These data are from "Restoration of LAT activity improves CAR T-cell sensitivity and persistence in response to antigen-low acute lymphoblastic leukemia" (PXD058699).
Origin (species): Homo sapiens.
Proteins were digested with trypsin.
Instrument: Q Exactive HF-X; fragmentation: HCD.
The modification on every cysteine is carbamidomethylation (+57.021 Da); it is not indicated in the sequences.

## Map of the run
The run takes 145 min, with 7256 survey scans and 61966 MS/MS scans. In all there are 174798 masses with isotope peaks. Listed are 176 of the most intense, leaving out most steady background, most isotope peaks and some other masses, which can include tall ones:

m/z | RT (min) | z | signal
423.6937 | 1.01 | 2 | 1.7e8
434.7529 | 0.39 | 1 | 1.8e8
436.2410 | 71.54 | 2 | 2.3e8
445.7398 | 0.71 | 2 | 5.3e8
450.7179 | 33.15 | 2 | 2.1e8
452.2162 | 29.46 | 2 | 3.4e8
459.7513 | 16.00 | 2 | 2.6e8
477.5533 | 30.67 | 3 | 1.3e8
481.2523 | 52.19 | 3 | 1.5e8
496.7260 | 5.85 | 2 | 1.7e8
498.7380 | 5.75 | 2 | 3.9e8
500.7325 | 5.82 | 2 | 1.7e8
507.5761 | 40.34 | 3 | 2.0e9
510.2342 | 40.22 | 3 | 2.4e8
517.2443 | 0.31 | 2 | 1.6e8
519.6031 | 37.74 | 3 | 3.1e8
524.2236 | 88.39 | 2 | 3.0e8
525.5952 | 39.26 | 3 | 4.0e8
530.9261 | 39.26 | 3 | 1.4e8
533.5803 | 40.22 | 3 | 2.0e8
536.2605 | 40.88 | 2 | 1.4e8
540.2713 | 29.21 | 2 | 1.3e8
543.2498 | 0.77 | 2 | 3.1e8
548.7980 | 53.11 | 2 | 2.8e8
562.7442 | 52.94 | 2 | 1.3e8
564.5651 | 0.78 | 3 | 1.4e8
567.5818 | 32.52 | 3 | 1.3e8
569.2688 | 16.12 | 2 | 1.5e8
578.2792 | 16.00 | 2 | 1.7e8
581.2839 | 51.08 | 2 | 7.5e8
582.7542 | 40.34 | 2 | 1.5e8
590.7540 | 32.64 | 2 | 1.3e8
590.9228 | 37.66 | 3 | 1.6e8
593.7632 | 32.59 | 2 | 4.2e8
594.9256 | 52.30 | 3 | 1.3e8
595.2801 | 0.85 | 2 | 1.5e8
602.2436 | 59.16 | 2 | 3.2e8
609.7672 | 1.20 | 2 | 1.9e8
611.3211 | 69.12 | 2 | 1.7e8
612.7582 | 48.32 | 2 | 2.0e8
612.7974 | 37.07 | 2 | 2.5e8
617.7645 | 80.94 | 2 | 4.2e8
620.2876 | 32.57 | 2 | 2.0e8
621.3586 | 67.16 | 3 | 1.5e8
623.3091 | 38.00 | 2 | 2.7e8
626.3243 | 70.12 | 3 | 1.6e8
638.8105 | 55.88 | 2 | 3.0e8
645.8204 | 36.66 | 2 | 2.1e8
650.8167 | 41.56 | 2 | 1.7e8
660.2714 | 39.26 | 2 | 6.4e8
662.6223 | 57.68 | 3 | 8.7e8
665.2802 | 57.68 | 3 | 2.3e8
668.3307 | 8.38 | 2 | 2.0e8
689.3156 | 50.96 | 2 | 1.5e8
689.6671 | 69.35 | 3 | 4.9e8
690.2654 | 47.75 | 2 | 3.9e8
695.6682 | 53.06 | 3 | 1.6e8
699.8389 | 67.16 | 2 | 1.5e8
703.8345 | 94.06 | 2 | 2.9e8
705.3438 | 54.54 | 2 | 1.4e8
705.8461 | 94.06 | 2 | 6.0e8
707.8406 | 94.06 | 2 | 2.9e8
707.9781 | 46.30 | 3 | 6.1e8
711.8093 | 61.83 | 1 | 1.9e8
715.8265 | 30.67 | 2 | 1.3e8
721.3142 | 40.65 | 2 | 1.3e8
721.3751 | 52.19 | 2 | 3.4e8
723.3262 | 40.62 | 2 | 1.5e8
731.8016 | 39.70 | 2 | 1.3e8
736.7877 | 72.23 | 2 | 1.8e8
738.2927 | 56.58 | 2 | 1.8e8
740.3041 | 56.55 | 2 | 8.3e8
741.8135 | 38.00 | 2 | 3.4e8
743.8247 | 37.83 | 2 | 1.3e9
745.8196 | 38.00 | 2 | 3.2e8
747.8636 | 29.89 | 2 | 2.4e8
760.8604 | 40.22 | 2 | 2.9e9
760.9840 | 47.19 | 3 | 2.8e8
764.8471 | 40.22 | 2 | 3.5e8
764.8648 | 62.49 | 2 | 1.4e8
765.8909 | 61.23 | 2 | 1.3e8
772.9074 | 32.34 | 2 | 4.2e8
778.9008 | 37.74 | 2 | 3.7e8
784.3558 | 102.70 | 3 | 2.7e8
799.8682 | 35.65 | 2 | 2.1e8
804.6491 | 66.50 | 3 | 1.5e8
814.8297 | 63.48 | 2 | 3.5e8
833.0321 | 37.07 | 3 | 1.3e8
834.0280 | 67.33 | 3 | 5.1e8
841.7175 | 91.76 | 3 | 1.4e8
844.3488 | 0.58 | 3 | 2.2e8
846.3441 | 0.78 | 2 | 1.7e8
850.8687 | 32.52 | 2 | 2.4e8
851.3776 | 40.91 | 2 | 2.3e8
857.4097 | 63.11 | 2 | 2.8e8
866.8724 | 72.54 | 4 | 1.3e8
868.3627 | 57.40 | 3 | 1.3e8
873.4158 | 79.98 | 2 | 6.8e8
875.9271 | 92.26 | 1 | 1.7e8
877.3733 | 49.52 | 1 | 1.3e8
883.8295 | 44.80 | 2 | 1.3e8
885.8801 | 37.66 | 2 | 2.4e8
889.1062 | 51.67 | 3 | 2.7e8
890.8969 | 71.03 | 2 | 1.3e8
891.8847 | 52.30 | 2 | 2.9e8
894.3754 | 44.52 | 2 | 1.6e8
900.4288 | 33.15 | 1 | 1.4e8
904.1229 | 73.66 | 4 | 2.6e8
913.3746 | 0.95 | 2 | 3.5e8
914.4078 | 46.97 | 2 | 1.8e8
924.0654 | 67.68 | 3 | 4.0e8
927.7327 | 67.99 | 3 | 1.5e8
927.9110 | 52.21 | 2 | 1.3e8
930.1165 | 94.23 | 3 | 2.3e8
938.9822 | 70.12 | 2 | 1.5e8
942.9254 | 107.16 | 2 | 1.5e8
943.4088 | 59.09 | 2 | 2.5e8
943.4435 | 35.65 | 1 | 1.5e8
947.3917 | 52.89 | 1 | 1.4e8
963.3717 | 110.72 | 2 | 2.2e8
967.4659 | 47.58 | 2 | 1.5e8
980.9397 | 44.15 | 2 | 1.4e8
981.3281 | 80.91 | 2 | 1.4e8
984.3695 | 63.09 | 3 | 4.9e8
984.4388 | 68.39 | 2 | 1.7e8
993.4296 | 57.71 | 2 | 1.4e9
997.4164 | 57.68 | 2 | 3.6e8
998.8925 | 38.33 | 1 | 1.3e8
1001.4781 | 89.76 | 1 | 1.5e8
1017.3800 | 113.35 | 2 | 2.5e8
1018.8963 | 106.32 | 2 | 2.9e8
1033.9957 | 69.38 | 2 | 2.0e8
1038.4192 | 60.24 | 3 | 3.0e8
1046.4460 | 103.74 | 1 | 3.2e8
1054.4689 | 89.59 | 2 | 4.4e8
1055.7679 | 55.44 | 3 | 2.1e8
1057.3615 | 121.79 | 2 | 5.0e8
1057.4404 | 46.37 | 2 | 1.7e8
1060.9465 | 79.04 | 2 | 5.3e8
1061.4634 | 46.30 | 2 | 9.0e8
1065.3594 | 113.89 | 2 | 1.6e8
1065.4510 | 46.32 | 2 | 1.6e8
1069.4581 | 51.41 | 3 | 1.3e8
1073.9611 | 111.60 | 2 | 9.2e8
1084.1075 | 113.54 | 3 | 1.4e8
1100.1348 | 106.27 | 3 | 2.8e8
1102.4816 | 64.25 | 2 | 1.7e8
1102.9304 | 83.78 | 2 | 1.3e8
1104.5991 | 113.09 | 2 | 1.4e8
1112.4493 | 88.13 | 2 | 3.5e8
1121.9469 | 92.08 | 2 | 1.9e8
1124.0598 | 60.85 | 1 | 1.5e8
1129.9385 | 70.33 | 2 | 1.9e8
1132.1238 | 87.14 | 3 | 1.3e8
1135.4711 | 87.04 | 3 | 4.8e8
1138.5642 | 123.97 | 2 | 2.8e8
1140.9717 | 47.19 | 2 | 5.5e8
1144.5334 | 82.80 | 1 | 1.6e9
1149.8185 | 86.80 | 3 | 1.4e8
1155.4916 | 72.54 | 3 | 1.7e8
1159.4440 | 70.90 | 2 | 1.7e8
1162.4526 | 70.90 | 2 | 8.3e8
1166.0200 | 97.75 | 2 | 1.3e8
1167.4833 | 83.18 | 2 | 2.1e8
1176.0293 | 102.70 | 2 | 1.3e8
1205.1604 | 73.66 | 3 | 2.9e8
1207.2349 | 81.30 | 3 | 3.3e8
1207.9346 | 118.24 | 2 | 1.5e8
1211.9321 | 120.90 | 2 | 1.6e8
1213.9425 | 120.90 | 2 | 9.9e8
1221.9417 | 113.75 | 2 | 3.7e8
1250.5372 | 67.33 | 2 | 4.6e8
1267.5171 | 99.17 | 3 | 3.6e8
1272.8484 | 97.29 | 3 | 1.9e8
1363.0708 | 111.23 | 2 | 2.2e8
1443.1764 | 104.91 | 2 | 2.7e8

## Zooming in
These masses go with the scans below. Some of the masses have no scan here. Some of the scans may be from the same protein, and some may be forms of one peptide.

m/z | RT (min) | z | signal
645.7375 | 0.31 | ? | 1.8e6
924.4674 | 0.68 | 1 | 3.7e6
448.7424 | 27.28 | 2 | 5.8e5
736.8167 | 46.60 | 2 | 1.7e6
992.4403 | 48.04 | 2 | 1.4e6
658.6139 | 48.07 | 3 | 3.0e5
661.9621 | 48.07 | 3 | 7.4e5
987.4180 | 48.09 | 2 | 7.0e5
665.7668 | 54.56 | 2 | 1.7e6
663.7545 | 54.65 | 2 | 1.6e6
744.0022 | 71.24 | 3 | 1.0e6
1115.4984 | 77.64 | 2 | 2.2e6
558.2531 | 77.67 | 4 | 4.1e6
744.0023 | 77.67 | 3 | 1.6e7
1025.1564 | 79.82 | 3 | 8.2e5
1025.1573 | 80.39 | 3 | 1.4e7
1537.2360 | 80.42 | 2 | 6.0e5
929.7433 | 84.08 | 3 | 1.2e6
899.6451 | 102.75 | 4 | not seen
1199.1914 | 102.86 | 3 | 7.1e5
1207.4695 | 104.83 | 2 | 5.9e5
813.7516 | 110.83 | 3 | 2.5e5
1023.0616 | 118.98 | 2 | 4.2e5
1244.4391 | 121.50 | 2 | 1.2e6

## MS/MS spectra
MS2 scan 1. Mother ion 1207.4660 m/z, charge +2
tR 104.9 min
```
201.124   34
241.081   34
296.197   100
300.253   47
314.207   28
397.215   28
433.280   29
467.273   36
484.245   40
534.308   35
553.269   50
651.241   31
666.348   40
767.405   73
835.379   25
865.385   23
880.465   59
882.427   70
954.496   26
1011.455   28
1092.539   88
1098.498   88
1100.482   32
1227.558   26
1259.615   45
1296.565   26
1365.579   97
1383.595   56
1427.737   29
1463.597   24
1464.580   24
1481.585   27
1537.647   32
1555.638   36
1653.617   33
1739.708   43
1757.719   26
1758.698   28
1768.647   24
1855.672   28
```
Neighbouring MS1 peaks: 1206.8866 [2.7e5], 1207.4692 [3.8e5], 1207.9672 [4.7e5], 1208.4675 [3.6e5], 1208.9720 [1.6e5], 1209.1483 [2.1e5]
First choice: LSLFSDGDSS(ph)ESEDTLS(ph)SSER(+6)
P(correct): 50%
Could also be: LSLFSDGDS(ph)SESEDTLS(ph)SSER(+6) (prob. 35%); LSLFSDGDSS(ph)ESEDTLSS(ph)SER(+6) (prob. 5%)
Protein: Serine/threonine-protein kinase VRK3 (VRK3, Q8IV63)
Fragment annotation (top candidate):
| m/z | ion |
|---|---|
| 296.197 | b3-H2O |
| 1098.498 | y10-H3PO4 |
| 767.405 | y7-H3PO4 |
| 882.427 | y8-H3PO4 |
| 553.269 | y5-H3PO4 |
| 484.245 | y4 |
| 666.348 | y6-H3PO4 |
| 201.124 | b2 |
| 1653.617 | y15-H3PO4 |
| 651.241 | y5 |
| 397.215 | y3 |
| 314.207 | b3 |
| 1011.455 | y9-H3PO4 |
| 1855.672 | y17-H3PO4 |
| 1481.585 | y13-H3PO4 |
| 1227.558 | y11-H3PO4 |
| 835.379 | b8 |
| 1768.647 | y16-H3PO4 |
| 865.385 | y7 |

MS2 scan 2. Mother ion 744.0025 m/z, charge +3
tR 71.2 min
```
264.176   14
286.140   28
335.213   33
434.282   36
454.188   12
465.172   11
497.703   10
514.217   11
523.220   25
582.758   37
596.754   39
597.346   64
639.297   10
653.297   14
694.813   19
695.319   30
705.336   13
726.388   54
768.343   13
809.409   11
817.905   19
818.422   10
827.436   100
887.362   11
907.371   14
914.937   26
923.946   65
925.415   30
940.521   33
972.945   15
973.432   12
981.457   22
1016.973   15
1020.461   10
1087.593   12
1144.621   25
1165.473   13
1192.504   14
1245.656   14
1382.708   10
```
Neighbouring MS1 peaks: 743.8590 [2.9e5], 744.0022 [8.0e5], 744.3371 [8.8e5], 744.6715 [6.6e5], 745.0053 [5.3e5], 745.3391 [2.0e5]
First choice: VADPDHDHTGFLTEYVAT(ph)R(+6)
P(correct): 99%
Protein: Mitogen-activated protein kinase 1 (MAPK1, P28482)
Fragment annotation:
| m/z | ion |
|---|---|
| 827.436 | y7-H3PO4 |
| 923.946 | y16-H3PO4^2 |
| 597.346 | y5-H3PO4 |
| 726.388 | y6-H3PO4 |
| 596.754 | b11^2 |
| 434.282 | y4-H3PO4 |
| 940.521 | y8-H3PO4 |
| 335.213 | y3-H3PO4 |
| 925.415 | y7 |
| 695.319 | y5 |
| 286.140 | b3 |
| 1144.621 | y10-H3PO4 |
| 523.220 | b10^2 |
| 981.457 | y17-H3PO4^2 |
| 694.813 | b13-H2O^2 |
| 817.905 | y14-H3PO4^2 |
| 1016.973 | y18-H3PO4^2 |
| 1192.504 | b11 |
| 1245.656 | y11-H3PO4 |
| 653.297 | b12^2 |
| 264.176 | y2-H3PO4 |
| 768.343 | b14^2 |
| 1087.593 | y9-H3PO4 |
| 887.362 | b8 |
| 514.217 | b10-H2O^2 |
| 465.172 | int. DPDH |
| 1382.708 | y12-H3PO4 |

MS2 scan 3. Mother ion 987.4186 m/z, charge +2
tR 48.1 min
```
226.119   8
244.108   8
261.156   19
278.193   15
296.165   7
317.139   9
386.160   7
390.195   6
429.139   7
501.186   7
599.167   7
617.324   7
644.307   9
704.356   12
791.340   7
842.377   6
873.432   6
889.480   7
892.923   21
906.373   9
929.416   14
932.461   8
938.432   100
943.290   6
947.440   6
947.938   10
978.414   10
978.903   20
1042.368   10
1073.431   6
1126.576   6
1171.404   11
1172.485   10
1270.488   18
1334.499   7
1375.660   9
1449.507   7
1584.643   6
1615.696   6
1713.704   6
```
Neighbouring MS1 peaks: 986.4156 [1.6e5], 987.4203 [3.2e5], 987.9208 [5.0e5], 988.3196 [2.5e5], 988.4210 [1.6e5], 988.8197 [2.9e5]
First choice: RCS(ph)DNTEVEVSNLENK
P(correct): 99%
Protein: Anillin (ANLN, Q9NQW6)
Fragment annotation:
| m/z | ion |
|---|---|
| 938.432 | precursor-H3PO4^2 |
| 978.903 | precursor-NH3^2 |
| 261.156 | y2 |
| 1270.488 | b10 |
| 704.356 | y6 |
| 1171.404 | b9 |
| 978.414 | precursor-H2O^2 |
| 1172.485 | b10-H3PO4 |
| 1042.368 | b8 |
| 317.139 | b2 |
| 1375.660 | y12 |
| 932.461 | y8 |
| 599.167 | b4 |
| 501.186 | b4-H3PO4 |
| 386.160 | b3-H3PO4 |
| 617.324 | y5 |
| 1615.696 | b14-H3PO4 |
| 1713.704 | b14 |
| 390.195 | y3 |
| 943.290 | b7 |
| 1584.643 | b13 |
| 1073.431 | b9-H3PO4 |

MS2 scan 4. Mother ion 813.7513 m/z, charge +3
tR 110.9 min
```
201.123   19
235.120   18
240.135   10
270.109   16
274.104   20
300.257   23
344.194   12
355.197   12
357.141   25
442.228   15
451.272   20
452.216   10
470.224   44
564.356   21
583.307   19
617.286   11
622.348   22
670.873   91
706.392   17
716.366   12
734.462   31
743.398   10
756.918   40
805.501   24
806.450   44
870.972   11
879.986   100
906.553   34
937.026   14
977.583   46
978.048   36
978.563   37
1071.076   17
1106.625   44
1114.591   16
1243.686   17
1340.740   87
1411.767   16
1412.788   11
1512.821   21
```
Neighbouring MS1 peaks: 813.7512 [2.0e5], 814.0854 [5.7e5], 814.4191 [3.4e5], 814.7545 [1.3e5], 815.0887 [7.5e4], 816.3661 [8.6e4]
First choice: ISGET(ph)IFVTAPHEATAGIIGVNR(+6)
P(correct): 99%
Protein: Clathrin heavy chain 1 (CLTC, Q00610)
Fragment annotation:
| m/z | ion |
|---|---|
| 879.986 | y17^2 |
| 670.873 | y13^2 |
| 1340.740 | y13 |
| 977.583 | y10 |
| 1106.625 | y11 |
| 806.450 | y16^2 |
| 470.224 | b5-H3PO4 |
| 756.918 | y15^2 |
| 978.048 | y19-H3PO4^2 |
| 906.553 | y9 |
| 734.462 | y7 |
| 805.501 | y8 |
| 622.348 | y12^2 |
| 564.356 | y5 |
| 1512.821 | y15 |
| 274.104 | int. SGE |
| 451.272 | y4 |
| 201.123 | b2 |
| 583.307 | b6-H3PO4 |
| 235.120 | int. PH |
| 706.392 | y14^2 |
| 1071.076 | y21-H3PO4^2 |
| 1243.686 | y12 |
| 1411.767 | y14 |
| 1114.591 | y22-H3PO4^2 |
| 870.972 | y17-H2O^2 |
| 240.135 | b3-H2O |

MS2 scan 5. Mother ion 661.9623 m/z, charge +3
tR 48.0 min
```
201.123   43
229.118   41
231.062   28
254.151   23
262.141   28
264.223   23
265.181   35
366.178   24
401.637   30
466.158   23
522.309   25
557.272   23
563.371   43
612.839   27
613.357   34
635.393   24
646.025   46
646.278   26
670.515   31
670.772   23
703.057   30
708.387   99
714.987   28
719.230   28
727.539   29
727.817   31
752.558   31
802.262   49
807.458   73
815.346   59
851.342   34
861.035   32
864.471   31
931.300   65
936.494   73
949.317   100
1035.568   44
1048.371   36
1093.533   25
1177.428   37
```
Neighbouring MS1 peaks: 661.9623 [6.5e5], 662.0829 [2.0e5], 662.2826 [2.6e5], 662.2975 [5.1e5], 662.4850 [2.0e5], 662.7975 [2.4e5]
First choice: R(+6)CS(ph)DNTEVEVSNLENK(+4)
P(correct): 90%
Protein: Anillin (ANLN, Q9NQW6)
Fragment annotation:
| m/z | ion |
|---|---|
| 949.317 | b7 |
| 708.387 | y6 |
| 936.494 | y8 |
| 807.458 | y7 |
| 931.300 | b7-H2O |
| 802.262 | b6-H2O |
| 1035.568 | y9 |
| 201.123 | int. EV-CO |
| 229.118 | int. EV |
| 1177.428 | b9 |
| 1048.371 | b8 |
| 265.181 | y2 |
| 851.342 | b7-H3PO4 |
| 401.637 | b6-H2O^2 |
| 719.230 | b5 |
| 466.158 | b7-H2O^2 |

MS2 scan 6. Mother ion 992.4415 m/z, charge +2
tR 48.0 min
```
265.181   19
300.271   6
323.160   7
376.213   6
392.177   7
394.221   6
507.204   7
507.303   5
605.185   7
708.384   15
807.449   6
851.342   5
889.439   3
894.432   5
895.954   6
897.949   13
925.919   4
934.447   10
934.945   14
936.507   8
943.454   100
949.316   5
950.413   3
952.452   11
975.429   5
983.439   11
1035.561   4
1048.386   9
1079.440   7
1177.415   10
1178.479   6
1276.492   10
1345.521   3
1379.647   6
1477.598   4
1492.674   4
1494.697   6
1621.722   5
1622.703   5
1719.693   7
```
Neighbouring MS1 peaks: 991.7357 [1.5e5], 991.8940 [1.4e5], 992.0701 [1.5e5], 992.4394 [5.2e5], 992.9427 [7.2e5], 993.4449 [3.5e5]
The same neutral mass as scan 5, at another charge and at about the same time. Recurring here: that scan's b7, b8, b9, y2, y6, y7, y8 and y9.
First choice: R(+6)CS(ph)DNTEVEVSNLENK(+4)
P(correct): 99%
Protein: Anillin (ANLN, Q9NQW6)
Fragment annotation:
| m/z | ion |
|---|---|
| 943.454 | precursor-H3PO4^2 |
| 265.181 | y2 |
| 708.384 | y6 |
| 983.439 | precursor-H2O^2 |
| 1276.492 | b10 |
| 1177.415 | b9 |
| 1048.386 | b8 |
| 936.507 | y8 |
| 323.160 | b2 |
| 392.177 | b3-H3PO4 |
| 507.204 | b4-H3PO4 |
| 1719.693 | b14 |
| 605.185 | b4 |
| 1079.440 | b9-H3PO4 |
| 376.213 | y3-H2O |
| 394.221 | y3 |
| 807.449 | y7 |
| 1494.697 | y13 |
| 949.316 | b7 |
| 1621.722 | b14-H3PO4 |
| 507.303 | y4 |
| 851.342 | b7-H3PO4 |
| 1492.674 | b13-H3PO4 |
| 1035.561 | y9 |
| 1477.598 | b12 |
| 950.413 | b8-H3PO4 |
| 1345.521 | b11-H2O |

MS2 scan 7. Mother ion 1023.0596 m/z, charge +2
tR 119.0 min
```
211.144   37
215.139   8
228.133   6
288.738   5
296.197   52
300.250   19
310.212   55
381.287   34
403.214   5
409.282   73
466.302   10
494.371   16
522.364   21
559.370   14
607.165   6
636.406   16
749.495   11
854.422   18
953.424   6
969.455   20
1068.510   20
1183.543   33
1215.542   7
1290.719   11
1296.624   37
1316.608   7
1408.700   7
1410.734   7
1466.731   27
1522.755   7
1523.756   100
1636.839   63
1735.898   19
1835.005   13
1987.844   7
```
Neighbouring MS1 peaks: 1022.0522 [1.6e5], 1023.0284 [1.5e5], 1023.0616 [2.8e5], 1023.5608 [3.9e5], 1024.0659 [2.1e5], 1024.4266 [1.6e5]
First choice: LPVVIGGLLDVDCSEDVIK(+4)
P(correct): 99%
Protein: Clathrin heavy chain 1 (CLTC, Q00610)
Fragment annotation:
| m/z | ion |
|---|---|
| 1523.756 | y14 |
| 409.282 | b4 |
| 1636.839 | y15 |
| 310.212 | b3 |
| 296.197 | int. PVV |
| 211.144 | b2 |
| 1296.624 | y11 |
| 381.287 | a4 |
| 1183.543 | y10 |
| 1466.731 | y13 |
| 522.364 | b5 |
| 1068.510 | y9 |
| 969.455 | y8 |
| 1735.898 | y16 |
| 854.422 | y7 |
| 636.406 | b7 |
| 494.371 | a5 |
| 749.495 | b8 |
| 466.302 | int. PVVIG |
| 228.133 | int. IGG |

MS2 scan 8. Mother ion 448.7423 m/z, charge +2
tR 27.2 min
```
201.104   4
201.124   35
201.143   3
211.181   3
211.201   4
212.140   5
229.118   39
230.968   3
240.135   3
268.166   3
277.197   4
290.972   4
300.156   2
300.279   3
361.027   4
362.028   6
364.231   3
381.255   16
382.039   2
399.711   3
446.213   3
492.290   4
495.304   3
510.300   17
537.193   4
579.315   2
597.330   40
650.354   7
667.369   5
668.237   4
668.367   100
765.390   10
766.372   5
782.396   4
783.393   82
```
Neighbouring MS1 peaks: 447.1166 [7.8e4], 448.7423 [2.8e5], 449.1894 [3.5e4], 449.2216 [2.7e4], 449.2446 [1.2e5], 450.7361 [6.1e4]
First choice: LDASESLR(+6)
P(correct): 99%
Protein: Clathrin heavy chain 1 (CLTC, Q00610)
Fragment annotation:
| m/z | ion |
|---|---|
| 668.367 | y6 |
| 783.393 | y7 |
| 597.330 | y5 |
| 229.118 | b2 |
| 201.124 | a2 |
| 510.300 | y4 |
| 381.255 | y3 |
| 765.390 | y7-H2O |
| 650.354 | y6-H2O |
| 766.372 | y7-NH3 |
| 492.290 | y4-H2O |
| 277.197 | y2-NH3 |
| 364.231 | y3-NH3 |
| 300.156 | b3 |
| 579.315 | y5-H2O |

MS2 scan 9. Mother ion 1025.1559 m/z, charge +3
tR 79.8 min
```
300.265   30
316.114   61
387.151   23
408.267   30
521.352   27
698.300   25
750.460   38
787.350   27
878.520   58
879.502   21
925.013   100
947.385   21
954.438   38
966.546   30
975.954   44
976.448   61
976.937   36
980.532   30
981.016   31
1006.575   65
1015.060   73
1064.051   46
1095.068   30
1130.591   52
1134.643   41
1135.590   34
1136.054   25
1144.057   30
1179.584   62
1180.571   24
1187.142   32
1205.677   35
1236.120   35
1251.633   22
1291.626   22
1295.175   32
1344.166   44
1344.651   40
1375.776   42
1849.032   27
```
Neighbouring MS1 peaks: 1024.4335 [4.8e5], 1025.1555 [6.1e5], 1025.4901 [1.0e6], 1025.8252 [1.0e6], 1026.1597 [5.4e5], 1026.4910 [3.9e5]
First choice: ADEASELACPT(ph)PK(+4)EDGLAQQQTQLNLR(+6)
P(correct): 99%
Protein: Fatty acid synthase (FASN, P49327)
Fragment annotation:
| m/z | ion |
|---|---|
| 925.013 | y16^2 |
| 1015.060 | y18-H3PO4^2 |
| 1006.575 | y8 |
| 1179.584 | y20^2 |
| 316.114 | b3 |
| 878.520 | y7 |
| 1130.591 | y20-H3PO4^2 |
| 1064.051 | y18^2 |
| 1344.166 | y23^2 |
| 1375.776 | y12 |
| 1134.643 | y9 |
| 750.460 | y6 |
| 1236.120 | y21^2 |
| 1205.677 | y10 |
| 1187.142 | y21-H3PO4^2 |
| 1295.175 | y23-H3PO4^2 |
| 966.546 | y17-H3PO4^2 |
| 408.267 | y3 |
| 1095.068 | y19-H3PO4^2 |
| 1144.057 | y19^2 |
| 1849.032 | y16 |
| 521.352 | y4 |
| 787.350 | b8 |
| 698.300 | b7-H2O |
| 387.151 | b4 |
| 1291.626 | y22-H2O^2 |
| 947.385 | b9 |

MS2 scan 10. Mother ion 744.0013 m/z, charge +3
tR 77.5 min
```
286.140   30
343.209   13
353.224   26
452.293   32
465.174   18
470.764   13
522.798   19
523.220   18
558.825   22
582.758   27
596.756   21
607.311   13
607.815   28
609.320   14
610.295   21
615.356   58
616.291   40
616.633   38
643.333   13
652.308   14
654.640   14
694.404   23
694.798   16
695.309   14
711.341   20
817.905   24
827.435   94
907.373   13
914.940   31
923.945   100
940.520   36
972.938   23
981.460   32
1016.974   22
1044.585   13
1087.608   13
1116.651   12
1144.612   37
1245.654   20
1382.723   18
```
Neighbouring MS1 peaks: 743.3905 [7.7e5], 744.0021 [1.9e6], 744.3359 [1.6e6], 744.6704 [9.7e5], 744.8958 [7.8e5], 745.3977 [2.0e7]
The same precursor as scan 2, but 6 min later. A modification may sit on another residue here, which would move the fragments between the two sites. Recurring here: scan 2's b3, b10^2 and b11^2.
First choice: VADPDHDHTGFLT(ph)EYVATR(+6)
P(correct): 99%
Protein: Mitogen-activated protein kinase 1 (MAPK1, P28482)
Fragment annotation:
| m/z | ion |
|---|---|
| 923.945 | y16-H3PO4^2 |
| 827.435 | y7-H3PO4 |
| 615.356 | y5 |
| 1144.612 | y10-H3PO4 |
| 940.520 | y8-H3PO4 |
| 452.293 | y4 |
| 981.460 | y17-H3PO4^2 |
| 286.140 | b3 |
| 353.224 | y3 |
| 817.905 | y14-H3PO4^2 |
| 972.938 | y16^2 |
| 1016.974 | y18-H3PO4^2 |
| 596.756 | b11^2 |
| 1245.654 | y11-H3PO4 |
| 711.341 | precursor-H3PO4^3 |
| 465.174 | int. DPDH |
| 523.220 | b10^2 |
| 1382.723 | y12-H3PO4 |
| 470.764 | y8-H3PO4^2 |

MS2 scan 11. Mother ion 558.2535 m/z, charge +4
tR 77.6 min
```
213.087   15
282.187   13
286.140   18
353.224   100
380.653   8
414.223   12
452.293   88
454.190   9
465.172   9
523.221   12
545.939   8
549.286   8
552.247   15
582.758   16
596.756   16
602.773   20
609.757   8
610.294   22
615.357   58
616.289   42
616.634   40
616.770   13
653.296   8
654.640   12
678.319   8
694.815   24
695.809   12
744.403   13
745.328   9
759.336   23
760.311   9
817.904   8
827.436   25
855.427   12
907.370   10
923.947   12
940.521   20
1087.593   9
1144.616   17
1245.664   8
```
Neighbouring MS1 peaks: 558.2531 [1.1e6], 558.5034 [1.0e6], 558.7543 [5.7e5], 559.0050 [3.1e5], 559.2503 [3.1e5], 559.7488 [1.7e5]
The same neutral mass as scan 2, in a different charge state, but 6 min later. A modification may sit on another residue here, which would move the fragments between the two sites. Shared peaks include that scan's b3, b10^2, b11^2 and b12^2.
First choice: VADPDHDHTGFLT(ph)EYVATR(+6)
P(correct): 99%
Protein: Mitogen-activated protein kinase 1 (MAPK1, P28482)
Fragment annotation:
| m/z | ion |
|---|---|
| 353.224 | y3 |
| 452.293 | y4 |
| 615.357 | y5 |
| 827.436 | y7-H3PO4 |
| 694.815 | b13-H3PO4^2 |
| 759.336 | b14-H3PO4^2 |
| 940.521 | y8-H3PO4 |
| 286.140 | b3 |
| 1144.616 | y10-H3PO4 |
| 596.756 | b11^2 |
| 213.087 | int. DP |
| 744.403 | y6 |
| 282.187 | y2 |
| 523.221 | b10^2 |
| 414.223 | y7-H3PO4^2 |
| 923.947 | y16-H3PO4^2 |
| 1087.593 | y9-H3PO4 |
| 465.172 | int. DPDH |
| 653.296 | b12^2 |
| 817.904 | y14-H3PO4^2 |
| 1245.664 | y11-H3PO4 |

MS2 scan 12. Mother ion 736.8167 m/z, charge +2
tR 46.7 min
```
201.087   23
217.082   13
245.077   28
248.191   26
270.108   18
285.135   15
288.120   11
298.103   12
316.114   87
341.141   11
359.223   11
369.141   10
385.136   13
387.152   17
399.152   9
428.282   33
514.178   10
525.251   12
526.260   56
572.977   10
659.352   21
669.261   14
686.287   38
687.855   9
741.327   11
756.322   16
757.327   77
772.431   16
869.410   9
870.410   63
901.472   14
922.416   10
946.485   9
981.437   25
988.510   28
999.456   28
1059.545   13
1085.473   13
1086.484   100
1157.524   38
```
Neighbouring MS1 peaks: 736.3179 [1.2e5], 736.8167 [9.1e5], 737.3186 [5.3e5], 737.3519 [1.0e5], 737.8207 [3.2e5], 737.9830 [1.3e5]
First choice: ADEASELACPT(ph)PK(+4)
P(correct): 99%
Protein: Fatty acid synthase (FASN, P49327)
Fragment annotation:
| m/z | ion |
|---|---|
| 1086.484 | y9 |
| 316.114 | b3 |
| 757.327 | y6 |
| 870.410 | y7 |
| 526.260 | y4 |
| 686.287 | y5 |
| 1157.524 | y10 |
| 428.282 | y4-H3PO4 |
| 988.510 | y9-H3PO4 |
| 999.456 | y8 |
| 245.077 | int. DE |
| 248.191 | y2 |
| 981.437 | y8-H2O |
| 201.087 | int. EA |
| 659.352 | y6-H3PO4 |
| 387.152 | b4 |
| 772.431 | y7-H3PO4 |
| 669.261 | y5-NH3 |
| 901.472 | y8-H3PO4 |
| 1059.545 | y10-H3PO4 |
| 217.082 | int. SE |
| 298.103 | b3-H2O |
| 288.120 | a3 |
| 369.141 | b4-H2O |

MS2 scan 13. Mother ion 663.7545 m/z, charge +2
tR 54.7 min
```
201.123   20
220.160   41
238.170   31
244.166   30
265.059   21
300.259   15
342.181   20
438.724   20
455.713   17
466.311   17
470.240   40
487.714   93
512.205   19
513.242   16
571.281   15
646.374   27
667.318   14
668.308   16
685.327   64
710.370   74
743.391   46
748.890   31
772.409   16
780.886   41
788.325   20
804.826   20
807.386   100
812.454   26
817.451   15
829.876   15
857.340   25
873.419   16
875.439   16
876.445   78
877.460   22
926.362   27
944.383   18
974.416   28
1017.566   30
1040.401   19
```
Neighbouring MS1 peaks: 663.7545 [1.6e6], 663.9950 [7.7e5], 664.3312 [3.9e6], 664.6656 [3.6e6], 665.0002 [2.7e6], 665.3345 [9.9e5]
First choice: GLNSS(ph)FETS(ph)PK
P(correct): 55%
Could also be: GLNS(ph)SFETS(ph)PK (prob. 15%); GLNSS(ph)FET(ph)SPK (prob. 10%)
Protein: Serine/threonine-protein kinase VRK3 (VRK3, Q8IV63)
Fragment annotation (top candidate):
| m/z | ion |
|---|---|
| 244.166 | y2 |
| 857.340 | y7-H3PO4 |
| 788.325 | y6 |
| 512.205 | y4 |
| 944.383 | y8-H3PO4 |

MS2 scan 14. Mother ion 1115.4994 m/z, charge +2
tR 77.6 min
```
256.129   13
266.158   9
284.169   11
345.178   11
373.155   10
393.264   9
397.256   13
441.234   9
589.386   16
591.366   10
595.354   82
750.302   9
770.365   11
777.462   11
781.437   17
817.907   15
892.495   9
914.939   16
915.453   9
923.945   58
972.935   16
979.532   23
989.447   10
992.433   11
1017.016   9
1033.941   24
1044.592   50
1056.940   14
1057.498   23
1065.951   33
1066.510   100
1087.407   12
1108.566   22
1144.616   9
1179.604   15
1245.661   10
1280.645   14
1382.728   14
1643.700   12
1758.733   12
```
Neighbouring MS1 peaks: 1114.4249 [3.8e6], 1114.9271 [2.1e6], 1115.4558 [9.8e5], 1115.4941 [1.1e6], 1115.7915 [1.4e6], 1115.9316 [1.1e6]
First choice: VADPDHDHTGFLT(ph)EYVATR(+6)
P(correct): 45%
Could also be: VADPDHDHTGFLTEYVAT(ph)R(+6) (prob. 35%); VADPDHDHT(ph)GFLTEYVATR(+6) (prob. 10%)
Protein: Mitogen-activated protein kinase 1 (MAPK1, P28482)
Fragment annotation (top candidate):
| m/z | ion |
|---|---|
| 1066.510 | precursor-H3PO4^2 |
| 923.945 | y16-H3PO4^2 |
| 1065.951 | y18^2 |
| 972.935 | y16^2 |
| 817.907 | y14-H3PO4^2 |
| 1056.940 | y18-H2O^2 |
| 1382.728 | y12-H3PO4 |
| 1245.661 | y11-H3PO4 |
| 1144.616 | y10-H3PO4 |
| 750.302 | b7 |

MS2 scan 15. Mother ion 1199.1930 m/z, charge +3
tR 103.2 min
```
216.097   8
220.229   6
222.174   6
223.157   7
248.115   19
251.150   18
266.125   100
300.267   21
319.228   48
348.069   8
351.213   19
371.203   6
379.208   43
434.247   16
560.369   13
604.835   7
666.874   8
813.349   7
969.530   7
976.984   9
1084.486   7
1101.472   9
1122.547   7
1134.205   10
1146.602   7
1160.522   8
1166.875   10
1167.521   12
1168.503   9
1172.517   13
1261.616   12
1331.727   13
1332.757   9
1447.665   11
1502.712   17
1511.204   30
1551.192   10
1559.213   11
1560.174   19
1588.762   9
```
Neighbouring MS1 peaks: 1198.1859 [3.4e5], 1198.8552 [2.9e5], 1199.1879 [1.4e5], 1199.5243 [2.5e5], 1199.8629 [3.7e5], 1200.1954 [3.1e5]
First choice: GAHLPGSVLHAS(ph)VLCEDS(ph)GTGEDNDDLELQPAK(+4)
P(correct): 50%
Could also be: GAHLPGSVLHAS(ph)VLCEDSGT(ph)GEDNDDLELQPAK(+4) (prob. 15%); GAHLPGS(ph)VLHASVLCEDS(ph)GTGEDNDDLELQPAK(+4) (prob. 10%)
Protein: PiggyBac transposable element-derived protein 2 (PGBD2, Q6P3X8), if the peptide is right
Fragment annotation (top candidate):
| m/z | ion |
|---|---|
| 266.125 | b3 |
| 319.228 | y3 |
| 379.208 | b4 |
| 248.115 | b3-H2O |
| 351.213 | a4 |
| 1560.174 | y29-H3PO4^2 |
| 251.150 | int. HL |
| 560.369 | y5 |
| 1261.616 | y11 |
| 1447.665 | y13 |
| 216.097 | int. GTG |
| 604.835 | b13-H3PO4^2 |
| 969.530 | b10 |
| 1146.602 | y10 |
| 223.157 | int. HL-CO |
| 222.174 | y2 |

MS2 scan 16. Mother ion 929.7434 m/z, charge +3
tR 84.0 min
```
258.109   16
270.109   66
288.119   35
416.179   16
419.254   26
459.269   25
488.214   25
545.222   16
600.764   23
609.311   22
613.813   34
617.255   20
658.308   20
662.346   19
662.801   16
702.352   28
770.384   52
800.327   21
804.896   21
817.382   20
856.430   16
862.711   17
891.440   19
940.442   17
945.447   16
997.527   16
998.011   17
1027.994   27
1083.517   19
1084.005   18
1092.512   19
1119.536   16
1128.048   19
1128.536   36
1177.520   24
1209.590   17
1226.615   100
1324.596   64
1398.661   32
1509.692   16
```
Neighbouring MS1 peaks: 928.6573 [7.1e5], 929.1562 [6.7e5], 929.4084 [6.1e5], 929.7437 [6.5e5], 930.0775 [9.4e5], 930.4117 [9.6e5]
First choice: GTEFAESADAALQGDPALQDAGDSS(ph)RK
P(correct): 45%
Could also be: GTEFAESADAALQGDPALQDAGDS(ph)SRK (prob. 45%)
Protein: Glycophorin-C (GYPC, P04921)
Fragment annotation (top candidate):
| m/z | ion |
|---|---|
| 1226.615 | y12-H3PO4 |
| 270.109 | b3-H2O |
| 1324.596 | y12 |
| 288.119 | b3 |
| 613.813 | y12-H3PO4^2 |
| 1398.661 | y14-H3PO4 |
| 702.352 | y7-H3PO4 |
| 1027.994 | y21-H3PO4^2 |
| 459.269 | y4-H3PO4 |
| 488.214 | b5-H2O |
| 800.327 | y7 |
| 617.255 | b6-H2O |
| 817.382 | y8-H3PO4 |
| 1128.048 | y23-H3PO4^2 |
| 891.440 | y18-H3PO4^2 |
| 1092.512 | y22-H3PO4^2 |
| 940.442 | y18^2 |
| 258.109 | int. ADA |
| 662.801 | y12^2 |
| 945.447 | y9-H3PO4 |

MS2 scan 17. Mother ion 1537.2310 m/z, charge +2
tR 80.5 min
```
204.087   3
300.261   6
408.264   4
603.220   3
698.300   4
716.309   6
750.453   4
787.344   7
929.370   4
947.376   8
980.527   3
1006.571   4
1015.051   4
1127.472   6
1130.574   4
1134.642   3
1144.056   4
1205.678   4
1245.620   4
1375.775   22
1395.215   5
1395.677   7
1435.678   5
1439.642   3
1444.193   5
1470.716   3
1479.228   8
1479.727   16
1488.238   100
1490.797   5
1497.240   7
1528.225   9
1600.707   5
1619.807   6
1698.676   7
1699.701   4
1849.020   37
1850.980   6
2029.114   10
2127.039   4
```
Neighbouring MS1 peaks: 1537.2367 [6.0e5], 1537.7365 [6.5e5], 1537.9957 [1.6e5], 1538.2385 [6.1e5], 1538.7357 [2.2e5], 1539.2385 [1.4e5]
The same neutral mass as scan 9, at another charge. Recurring here: scan 9's b9, y3, y6, y8, y10, y12, y16 and y19^2.
First choice: ADEASELACPT(ph)PK(+4)EDGLAQQQTQLNLR(+6)
P(correct): 99%
Protein: Fatty acid synthase (FASN, P49327)
Fragment annotation:
| m/z | ion |
|---|---|
| 1488.238 | precursor-H3PO4^2 |
| 1849.020 | y16 |
| 1375.775 | y12 |
| 2029.114 | y18-H3PO4 |
| 1528.225 | precursor-H2O^2 |
| 947.376 | b9 |
| 787.344 | b8 |
| 1698.676 | b15 |
| 716.309 | b7 |
| 1127.472 | b11-H3PO4 |
| 1395.215 | y25-H3PO4^2 |
| 1490.797 | y13 |
| 1600.707 | b15-H3PO4 |
| 1444.193 | y25^2 |
| 1435.678 | y25-NH3^2 |
| 1006.571 | y8 |
| 1144.056 | y19^2 |
| 408.264 | y3 |
| 929.370 | b9-H2O |
| 750.453 | y6 |
| 1015.051 | y18-H3PO4^2 |
| 1205.678 | y10 |
| 698.300 | b7-H2O |
| 603.220 | b6 |

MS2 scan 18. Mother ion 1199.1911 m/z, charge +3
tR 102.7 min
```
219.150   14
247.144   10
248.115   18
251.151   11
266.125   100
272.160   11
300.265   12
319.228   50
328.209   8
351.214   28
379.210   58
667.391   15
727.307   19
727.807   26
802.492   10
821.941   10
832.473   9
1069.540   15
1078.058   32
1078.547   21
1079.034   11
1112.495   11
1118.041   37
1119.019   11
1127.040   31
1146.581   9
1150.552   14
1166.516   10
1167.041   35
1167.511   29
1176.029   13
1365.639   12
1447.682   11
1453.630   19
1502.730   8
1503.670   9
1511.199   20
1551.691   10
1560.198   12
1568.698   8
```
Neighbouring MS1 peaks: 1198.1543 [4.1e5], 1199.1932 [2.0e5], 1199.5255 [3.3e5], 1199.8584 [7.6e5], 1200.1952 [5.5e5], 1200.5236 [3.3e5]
First choice: GAHLPGSVLHAS(ph)VLCEDS(ph)GTGEDNDDLELQPAK(+4)
P(correct): 30%
Could also be: GAHLPGSVLHAS(ph)VLCEDSGT(ph)GEDNDDLELQPAK(+4) (prob. 10%); GAHLPGSVLHASVLCEDS(ph)GT(ph)GEDNDDLELQPAK(+4) (prob. 10%); GAHLPGS(ph)VLHAS(ph)VLCEDSGTGEDNDDLELQPAK(+4) (prob. 5%)
Protein: PiggyBac transposable element-derived protein 2 (PGBD2, Q6P3X8), if the peptide is right
Fragment annotation (top candidate):
| m/z | ion |
|---|---|
| 266.125 | b3 |
| 379.210 | b4 |
| 319.228 | y3 |
| 351.214 | a4 |
| 248.115 | b3-H2O |
| 1560.198 | y29-H3PO4^2 |
| 1447.682 | y13 |
| 802.492 | y7 |
| 1166.516 | precursor-H3PO4^3 |
| 1146.581 | y10 |
| 832.473 | b9 |

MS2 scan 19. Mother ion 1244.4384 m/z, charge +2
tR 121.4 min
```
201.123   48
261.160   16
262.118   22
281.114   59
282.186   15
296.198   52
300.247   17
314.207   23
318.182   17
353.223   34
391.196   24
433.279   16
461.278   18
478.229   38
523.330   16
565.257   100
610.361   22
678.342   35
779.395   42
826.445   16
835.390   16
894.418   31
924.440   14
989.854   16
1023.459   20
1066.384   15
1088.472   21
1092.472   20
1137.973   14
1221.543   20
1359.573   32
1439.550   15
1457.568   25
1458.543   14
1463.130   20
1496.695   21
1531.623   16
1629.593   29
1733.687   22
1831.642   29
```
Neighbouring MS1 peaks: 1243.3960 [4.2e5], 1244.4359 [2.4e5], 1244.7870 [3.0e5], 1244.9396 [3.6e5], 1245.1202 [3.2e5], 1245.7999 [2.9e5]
First choice: LSLFSDGDS(ph)S(ph)ES(ph)EDTLSSSER
P(correct): 75%
Could also be: LSLFS(ph)DGDS(ph)SES(ph)EDTLSSSER (prob. 10%); LSLFS(ph)DGDSS(ph)ES(ph)EDTLSSSER (prob. 10%)
Protein: Serine/threonine-protein kinase VRK3 (VRK3, Q8IV63)
Fragment annotation (top candidate):
| m/z | ion |
|---|---|
| 565.257 | y5 |
| 296.198 | b3-H2O |
| 201.123 | b2 |
| 779.395 | y7 |
| 478.229 | y4 |
| 678.342 | y6 |
| 894.418 | y8 |
| 391.196 | y3 |
| 314.207 | b3 |
| 1023.459 | y9 |
| 1221.543 | y11-H3PO4 |
| 1092.472 | y10-H3PO4 |
| 461.278 | b4 |
| 261.160 | int. LF |
| 433.279 | a4 |
| 835.390 | b8 |

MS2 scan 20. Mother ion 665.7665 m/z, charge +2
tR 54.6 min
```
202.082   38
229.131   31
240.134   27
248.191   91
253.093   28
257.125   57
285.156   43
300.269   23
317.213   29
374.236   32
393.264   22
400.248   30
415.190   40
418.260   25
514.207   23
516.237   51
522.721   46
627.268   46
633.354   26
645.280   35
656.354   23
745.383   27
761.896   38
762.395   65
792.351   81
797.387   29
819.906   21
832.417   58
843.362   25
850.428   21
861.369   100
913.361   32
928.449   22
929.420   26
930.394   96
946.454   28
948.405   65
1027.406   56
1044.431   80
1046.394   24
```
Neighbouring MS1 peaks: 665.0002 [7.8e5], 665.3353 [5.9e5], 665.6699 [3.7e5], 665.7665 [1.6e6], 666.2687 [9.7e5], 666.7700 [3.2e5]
First choice: GLNSS(ph)FETS(ph)PK(+4)
P(correct): 90%
Could also be: GLNS(ph)SFETS(ph)PK(+4) (prob. 10%)
Protein: Serine/threonine-protein kinase VRK3 (VRK3, Q8IV63)
Fragment annotation (top candidate):
| m/z | ion |
|---|---|
| 861.369 | y7-H3PO4 |
| 248.191 | y2 |
| 792.351 | y6 |
| 948.405 | y8-H3PO4 |
| 516.237 | y4 |
| 627.268 | y5-H2O |
| 285.156 | b3 |
| 415.190 | y3 |
| 645.280 | y5 |
| 317.213 | y3-H3PO4 |
| 418.260 | y4-H3PO4 |

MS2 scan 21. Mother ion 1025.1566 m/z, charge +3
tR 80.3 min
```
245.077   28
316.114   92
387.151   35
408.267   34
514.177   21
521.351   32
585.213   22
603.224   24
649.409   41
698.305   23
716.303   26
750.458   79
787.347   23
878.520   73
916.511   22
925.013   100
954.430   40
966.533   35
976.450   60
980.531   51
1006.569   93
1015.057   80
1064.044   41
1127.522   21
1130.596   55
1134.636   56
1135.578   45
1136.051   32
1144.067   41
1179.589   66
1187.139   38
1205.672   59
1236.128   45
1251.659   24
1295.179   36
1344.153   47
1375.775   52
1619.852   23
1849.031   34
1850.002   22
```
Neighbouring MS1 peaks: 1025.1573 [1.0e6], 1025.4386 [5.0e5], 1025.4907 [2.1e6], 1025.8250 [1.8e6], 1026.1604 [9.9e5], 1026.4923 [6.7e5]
Same neutral mass as scan 17, at another charge and at about the same time. The peaks in common include that scan's b8, y3, y6, y8, y10, y12, y16 and y19^2.
First choice: ADEASELACPT(ph)PK(+4)EDGLAQQQTQLNLR(+6)
P(correct): 99%
Protein: Fatty acid synthase (FASN, P49327)
Fragment annotation:
| m/z | ion |
|---|---|
| 925.013 | y16^2 |
| 1006.569 | y8 |
| 316.114 | b3 |
| 1015.057 | y18-H3PO4^2 |
| 750.458 | y6 |
| 878.520 | y7 |
| 1179.589 | y20^2 |
| 1205.672 | y10 |
| 1134.636 | y9 |
| 1130.596 | y20-H3PO4^2 |
| 1375.775 | y12 |
| 1344.153 | y23^2 |
| 1236.128 | y21^2 |
| 1144.067 | y19^2 |
| 1064.044 | y18^2 |
| 649.409 | y5 |
| 1187.139 | y21-H3PO4^2 |
| 1295.179 | y23-H3PO4^2 |
| 966.533 | y17-H3PO4^2 |
| 387.151 | b4 |
| 1849.031 | y16 |
| 408.267 | y3 |
| 521.351 | y4 |
| 245.077 | int. DE |
| 716.303 | b7 |
| 1251.659 | y22-H3PO4^2 |
| 603.224 | b6 |
| 787.347 | b8 |
| 1619.852 | y14 |
| 698.305 | b7-H2O |
| 585.213 | b6-H2O |
| 916.511 | y16-NH3^2 |

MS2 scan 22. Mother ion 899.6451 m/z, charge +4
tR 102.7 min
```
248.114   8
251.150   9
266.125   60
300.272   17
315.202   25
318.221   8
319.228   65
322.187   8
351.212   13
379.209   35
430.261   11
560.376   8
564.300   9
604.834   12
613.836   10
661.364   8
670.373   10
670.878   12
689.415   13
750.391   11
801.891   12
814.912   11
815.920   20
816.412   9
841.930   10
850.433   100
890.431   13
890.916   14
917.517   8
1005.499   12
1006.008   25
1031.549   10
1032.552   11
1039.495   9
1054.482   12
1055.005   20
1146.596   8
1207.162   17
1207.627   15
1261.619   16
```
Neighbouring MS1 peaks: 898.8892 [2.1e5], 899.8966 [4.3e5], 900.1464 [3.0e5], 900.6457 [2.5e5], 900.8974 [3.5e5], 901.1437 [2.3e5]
First choice: GAHLPGSVLHASVLCEDS(ph)GT(ph)GEDNDDLELQPAK(+4)
P(correct): 85%
Protein: PiggyBac transposable element-derived protein 2 (PGBD2, Q6P3X8)
Fragment annotation:
| m/z | ion |
|---|---|
| 319.228 | y3 |
| 266.125 | b3 |
| 379.209 | b4 |
| 1261.619 | y11 |
| 351.212 | a4 |
| 689.415 | y6 |
| 670.878 | b14^2+i |
| 604.834 | b13-H2O^2 |
| 750.391 | b15^2 |
| 814.912 | b16^2 |
| 1032.552 | y9 |
| 430.261 | y4-NH3 |
| 670.373 | b14^2 |
| 613.836 | b13^2 |
| 564.300 | b12^2 |
| 251.150 | int. HL |
| 248.114 | b3-H2O |
| 661.364 | b14-H2O^2 |
| 560.376 | y5 |
| 917.517 | y8 |
| 1146.596 | y10 |
| 322.187 | int. AHL |

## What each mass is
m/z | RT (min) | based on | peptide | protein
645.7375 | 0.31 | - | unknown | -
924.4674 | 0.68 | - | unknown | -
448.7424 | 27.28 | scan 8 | LDASESLR(+6) | CLTC
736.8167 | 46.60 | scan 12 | ADEASELACPT(ph)PK(+4) | FASN
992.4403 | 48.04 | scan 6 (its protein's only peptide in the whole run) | R(+6)CS(ph)DNTEVEVSNLENK(+4) | ANLN (rests on one peptide)
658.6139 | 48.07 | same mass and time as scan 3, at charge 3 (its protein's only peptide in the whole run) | RCS(ph)DNTEVEVSNLENK | ANLN (rests on one peptide)
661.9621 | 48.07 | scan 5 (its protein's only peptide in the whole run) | R(+6)CS(ph)DNTEVEVSNLENK(+4) | ANLN (rests on one peptide)
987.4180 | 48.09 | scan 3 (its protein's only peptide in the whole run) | RCS(ph)DNTEVEVSNLENK | ANLN (rests on one peptide)
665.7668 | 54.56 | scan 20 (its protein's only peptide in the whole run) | GLNSS(ph)FETS(ph)PK(+4) (site uncertain) | VRK3 (rests on one peptide)
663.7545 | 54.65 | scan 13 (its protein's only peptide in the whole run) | GLNSS(ph)FETS(ph)PK (site uncertain) | VRK3 (rests on one peptide)
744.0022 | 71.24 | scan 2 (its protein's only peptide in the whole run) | VADPDHDHTGFLTEYVAT(ph)R(+6) | MAPK1 (rests on one peptide)
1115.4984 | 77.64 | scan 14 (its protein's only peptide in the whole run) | VADPDHDHTGFLT(ph)EYVATR(+6) (site uncertain) | MAPK1 (rests on one peptide)
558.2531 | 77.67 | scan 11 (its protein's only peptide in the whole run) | VADPDHDHTGFLT(ph)EYVATR(+6) | MAPK1 (rests on one peptide)
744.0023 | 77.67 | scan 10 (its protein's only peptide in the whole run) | VADPDHDHTGFLT(ph)EYVATR(+6) | MAPK1 (rests on one peptide)
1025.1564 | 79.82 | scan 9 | ADEASELACPT(ph)PK(+4)EDGLAQQQTQLNLR(+6) | FASN
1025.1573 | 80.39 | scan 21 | ADEASELACPT(ph)PK(+4)EDGLAQQQTQLNLR(+6) | FASN
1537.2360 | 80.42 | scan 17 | ADEASELACPT(ph)PK(+4)EDGLAQQQTQLNLR(+6) | FASN
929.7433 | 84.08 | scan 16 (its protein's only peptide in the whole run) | GTEFAESADAALQGDPALQDAGDSS(ph)RK (site uncertain) | GYPC (rests on one peptide)
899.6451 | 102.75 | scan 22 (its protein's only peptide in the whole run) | GAHLPGSVLHASVLCEDS(ph)GT(ph)GEDNDDLELQPAK(+4) | PGBD2 (rests on one peptide)
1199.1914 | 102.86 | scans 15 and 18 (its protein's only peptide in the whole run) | GAHLPGSVLHAS(ph)VLCEDS(ph)GTGEDNDDLELQPAK(+4) (uncertain) | PGBD2, if the peptide is right (rests on one peptide)
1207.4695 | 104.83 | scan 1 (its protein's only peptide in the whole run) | LSLFSDGDSS(ph)ESEDTLS(ph)SSER(+6) (site uncertain) | VRK3 (rests on one peptide)
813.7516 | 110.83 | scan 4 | ISGET(ph)IFVTAPHEATAGIIGVNR(+6) | CLTC
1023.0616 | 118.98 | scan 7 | LPVVIGGLLDVDCSEDVIK(+4) | CLTC
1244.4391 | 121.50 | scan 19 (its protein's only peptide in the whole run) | LSLFSDGDS(ph)S(ph)ES(ph)EDTLSSSER (site uncertain) | VRK3 (rests on one peptide)

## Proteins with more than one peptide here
- Scans 1, 13, 19 and 20: 2 peptides of Serine/threonine-protein kinase VRK3 (VRK3, Q8IV63). These scans cover residues 51-61 and 74-94 of its 474 residues.
- Scans 4, 7 and 8: 3 peptides of Clathrin heavy chain 1 (CLTC, Q00610). These scans cover residues 298-320, 812-830 and 1613-1620 of its 1675 residues.
- Scans 9, 12, 17 and 21: 2 peptides of Fatty acid synthase (FASN, P49327). These scans cover residues 2194-2220 of its 2511 residues.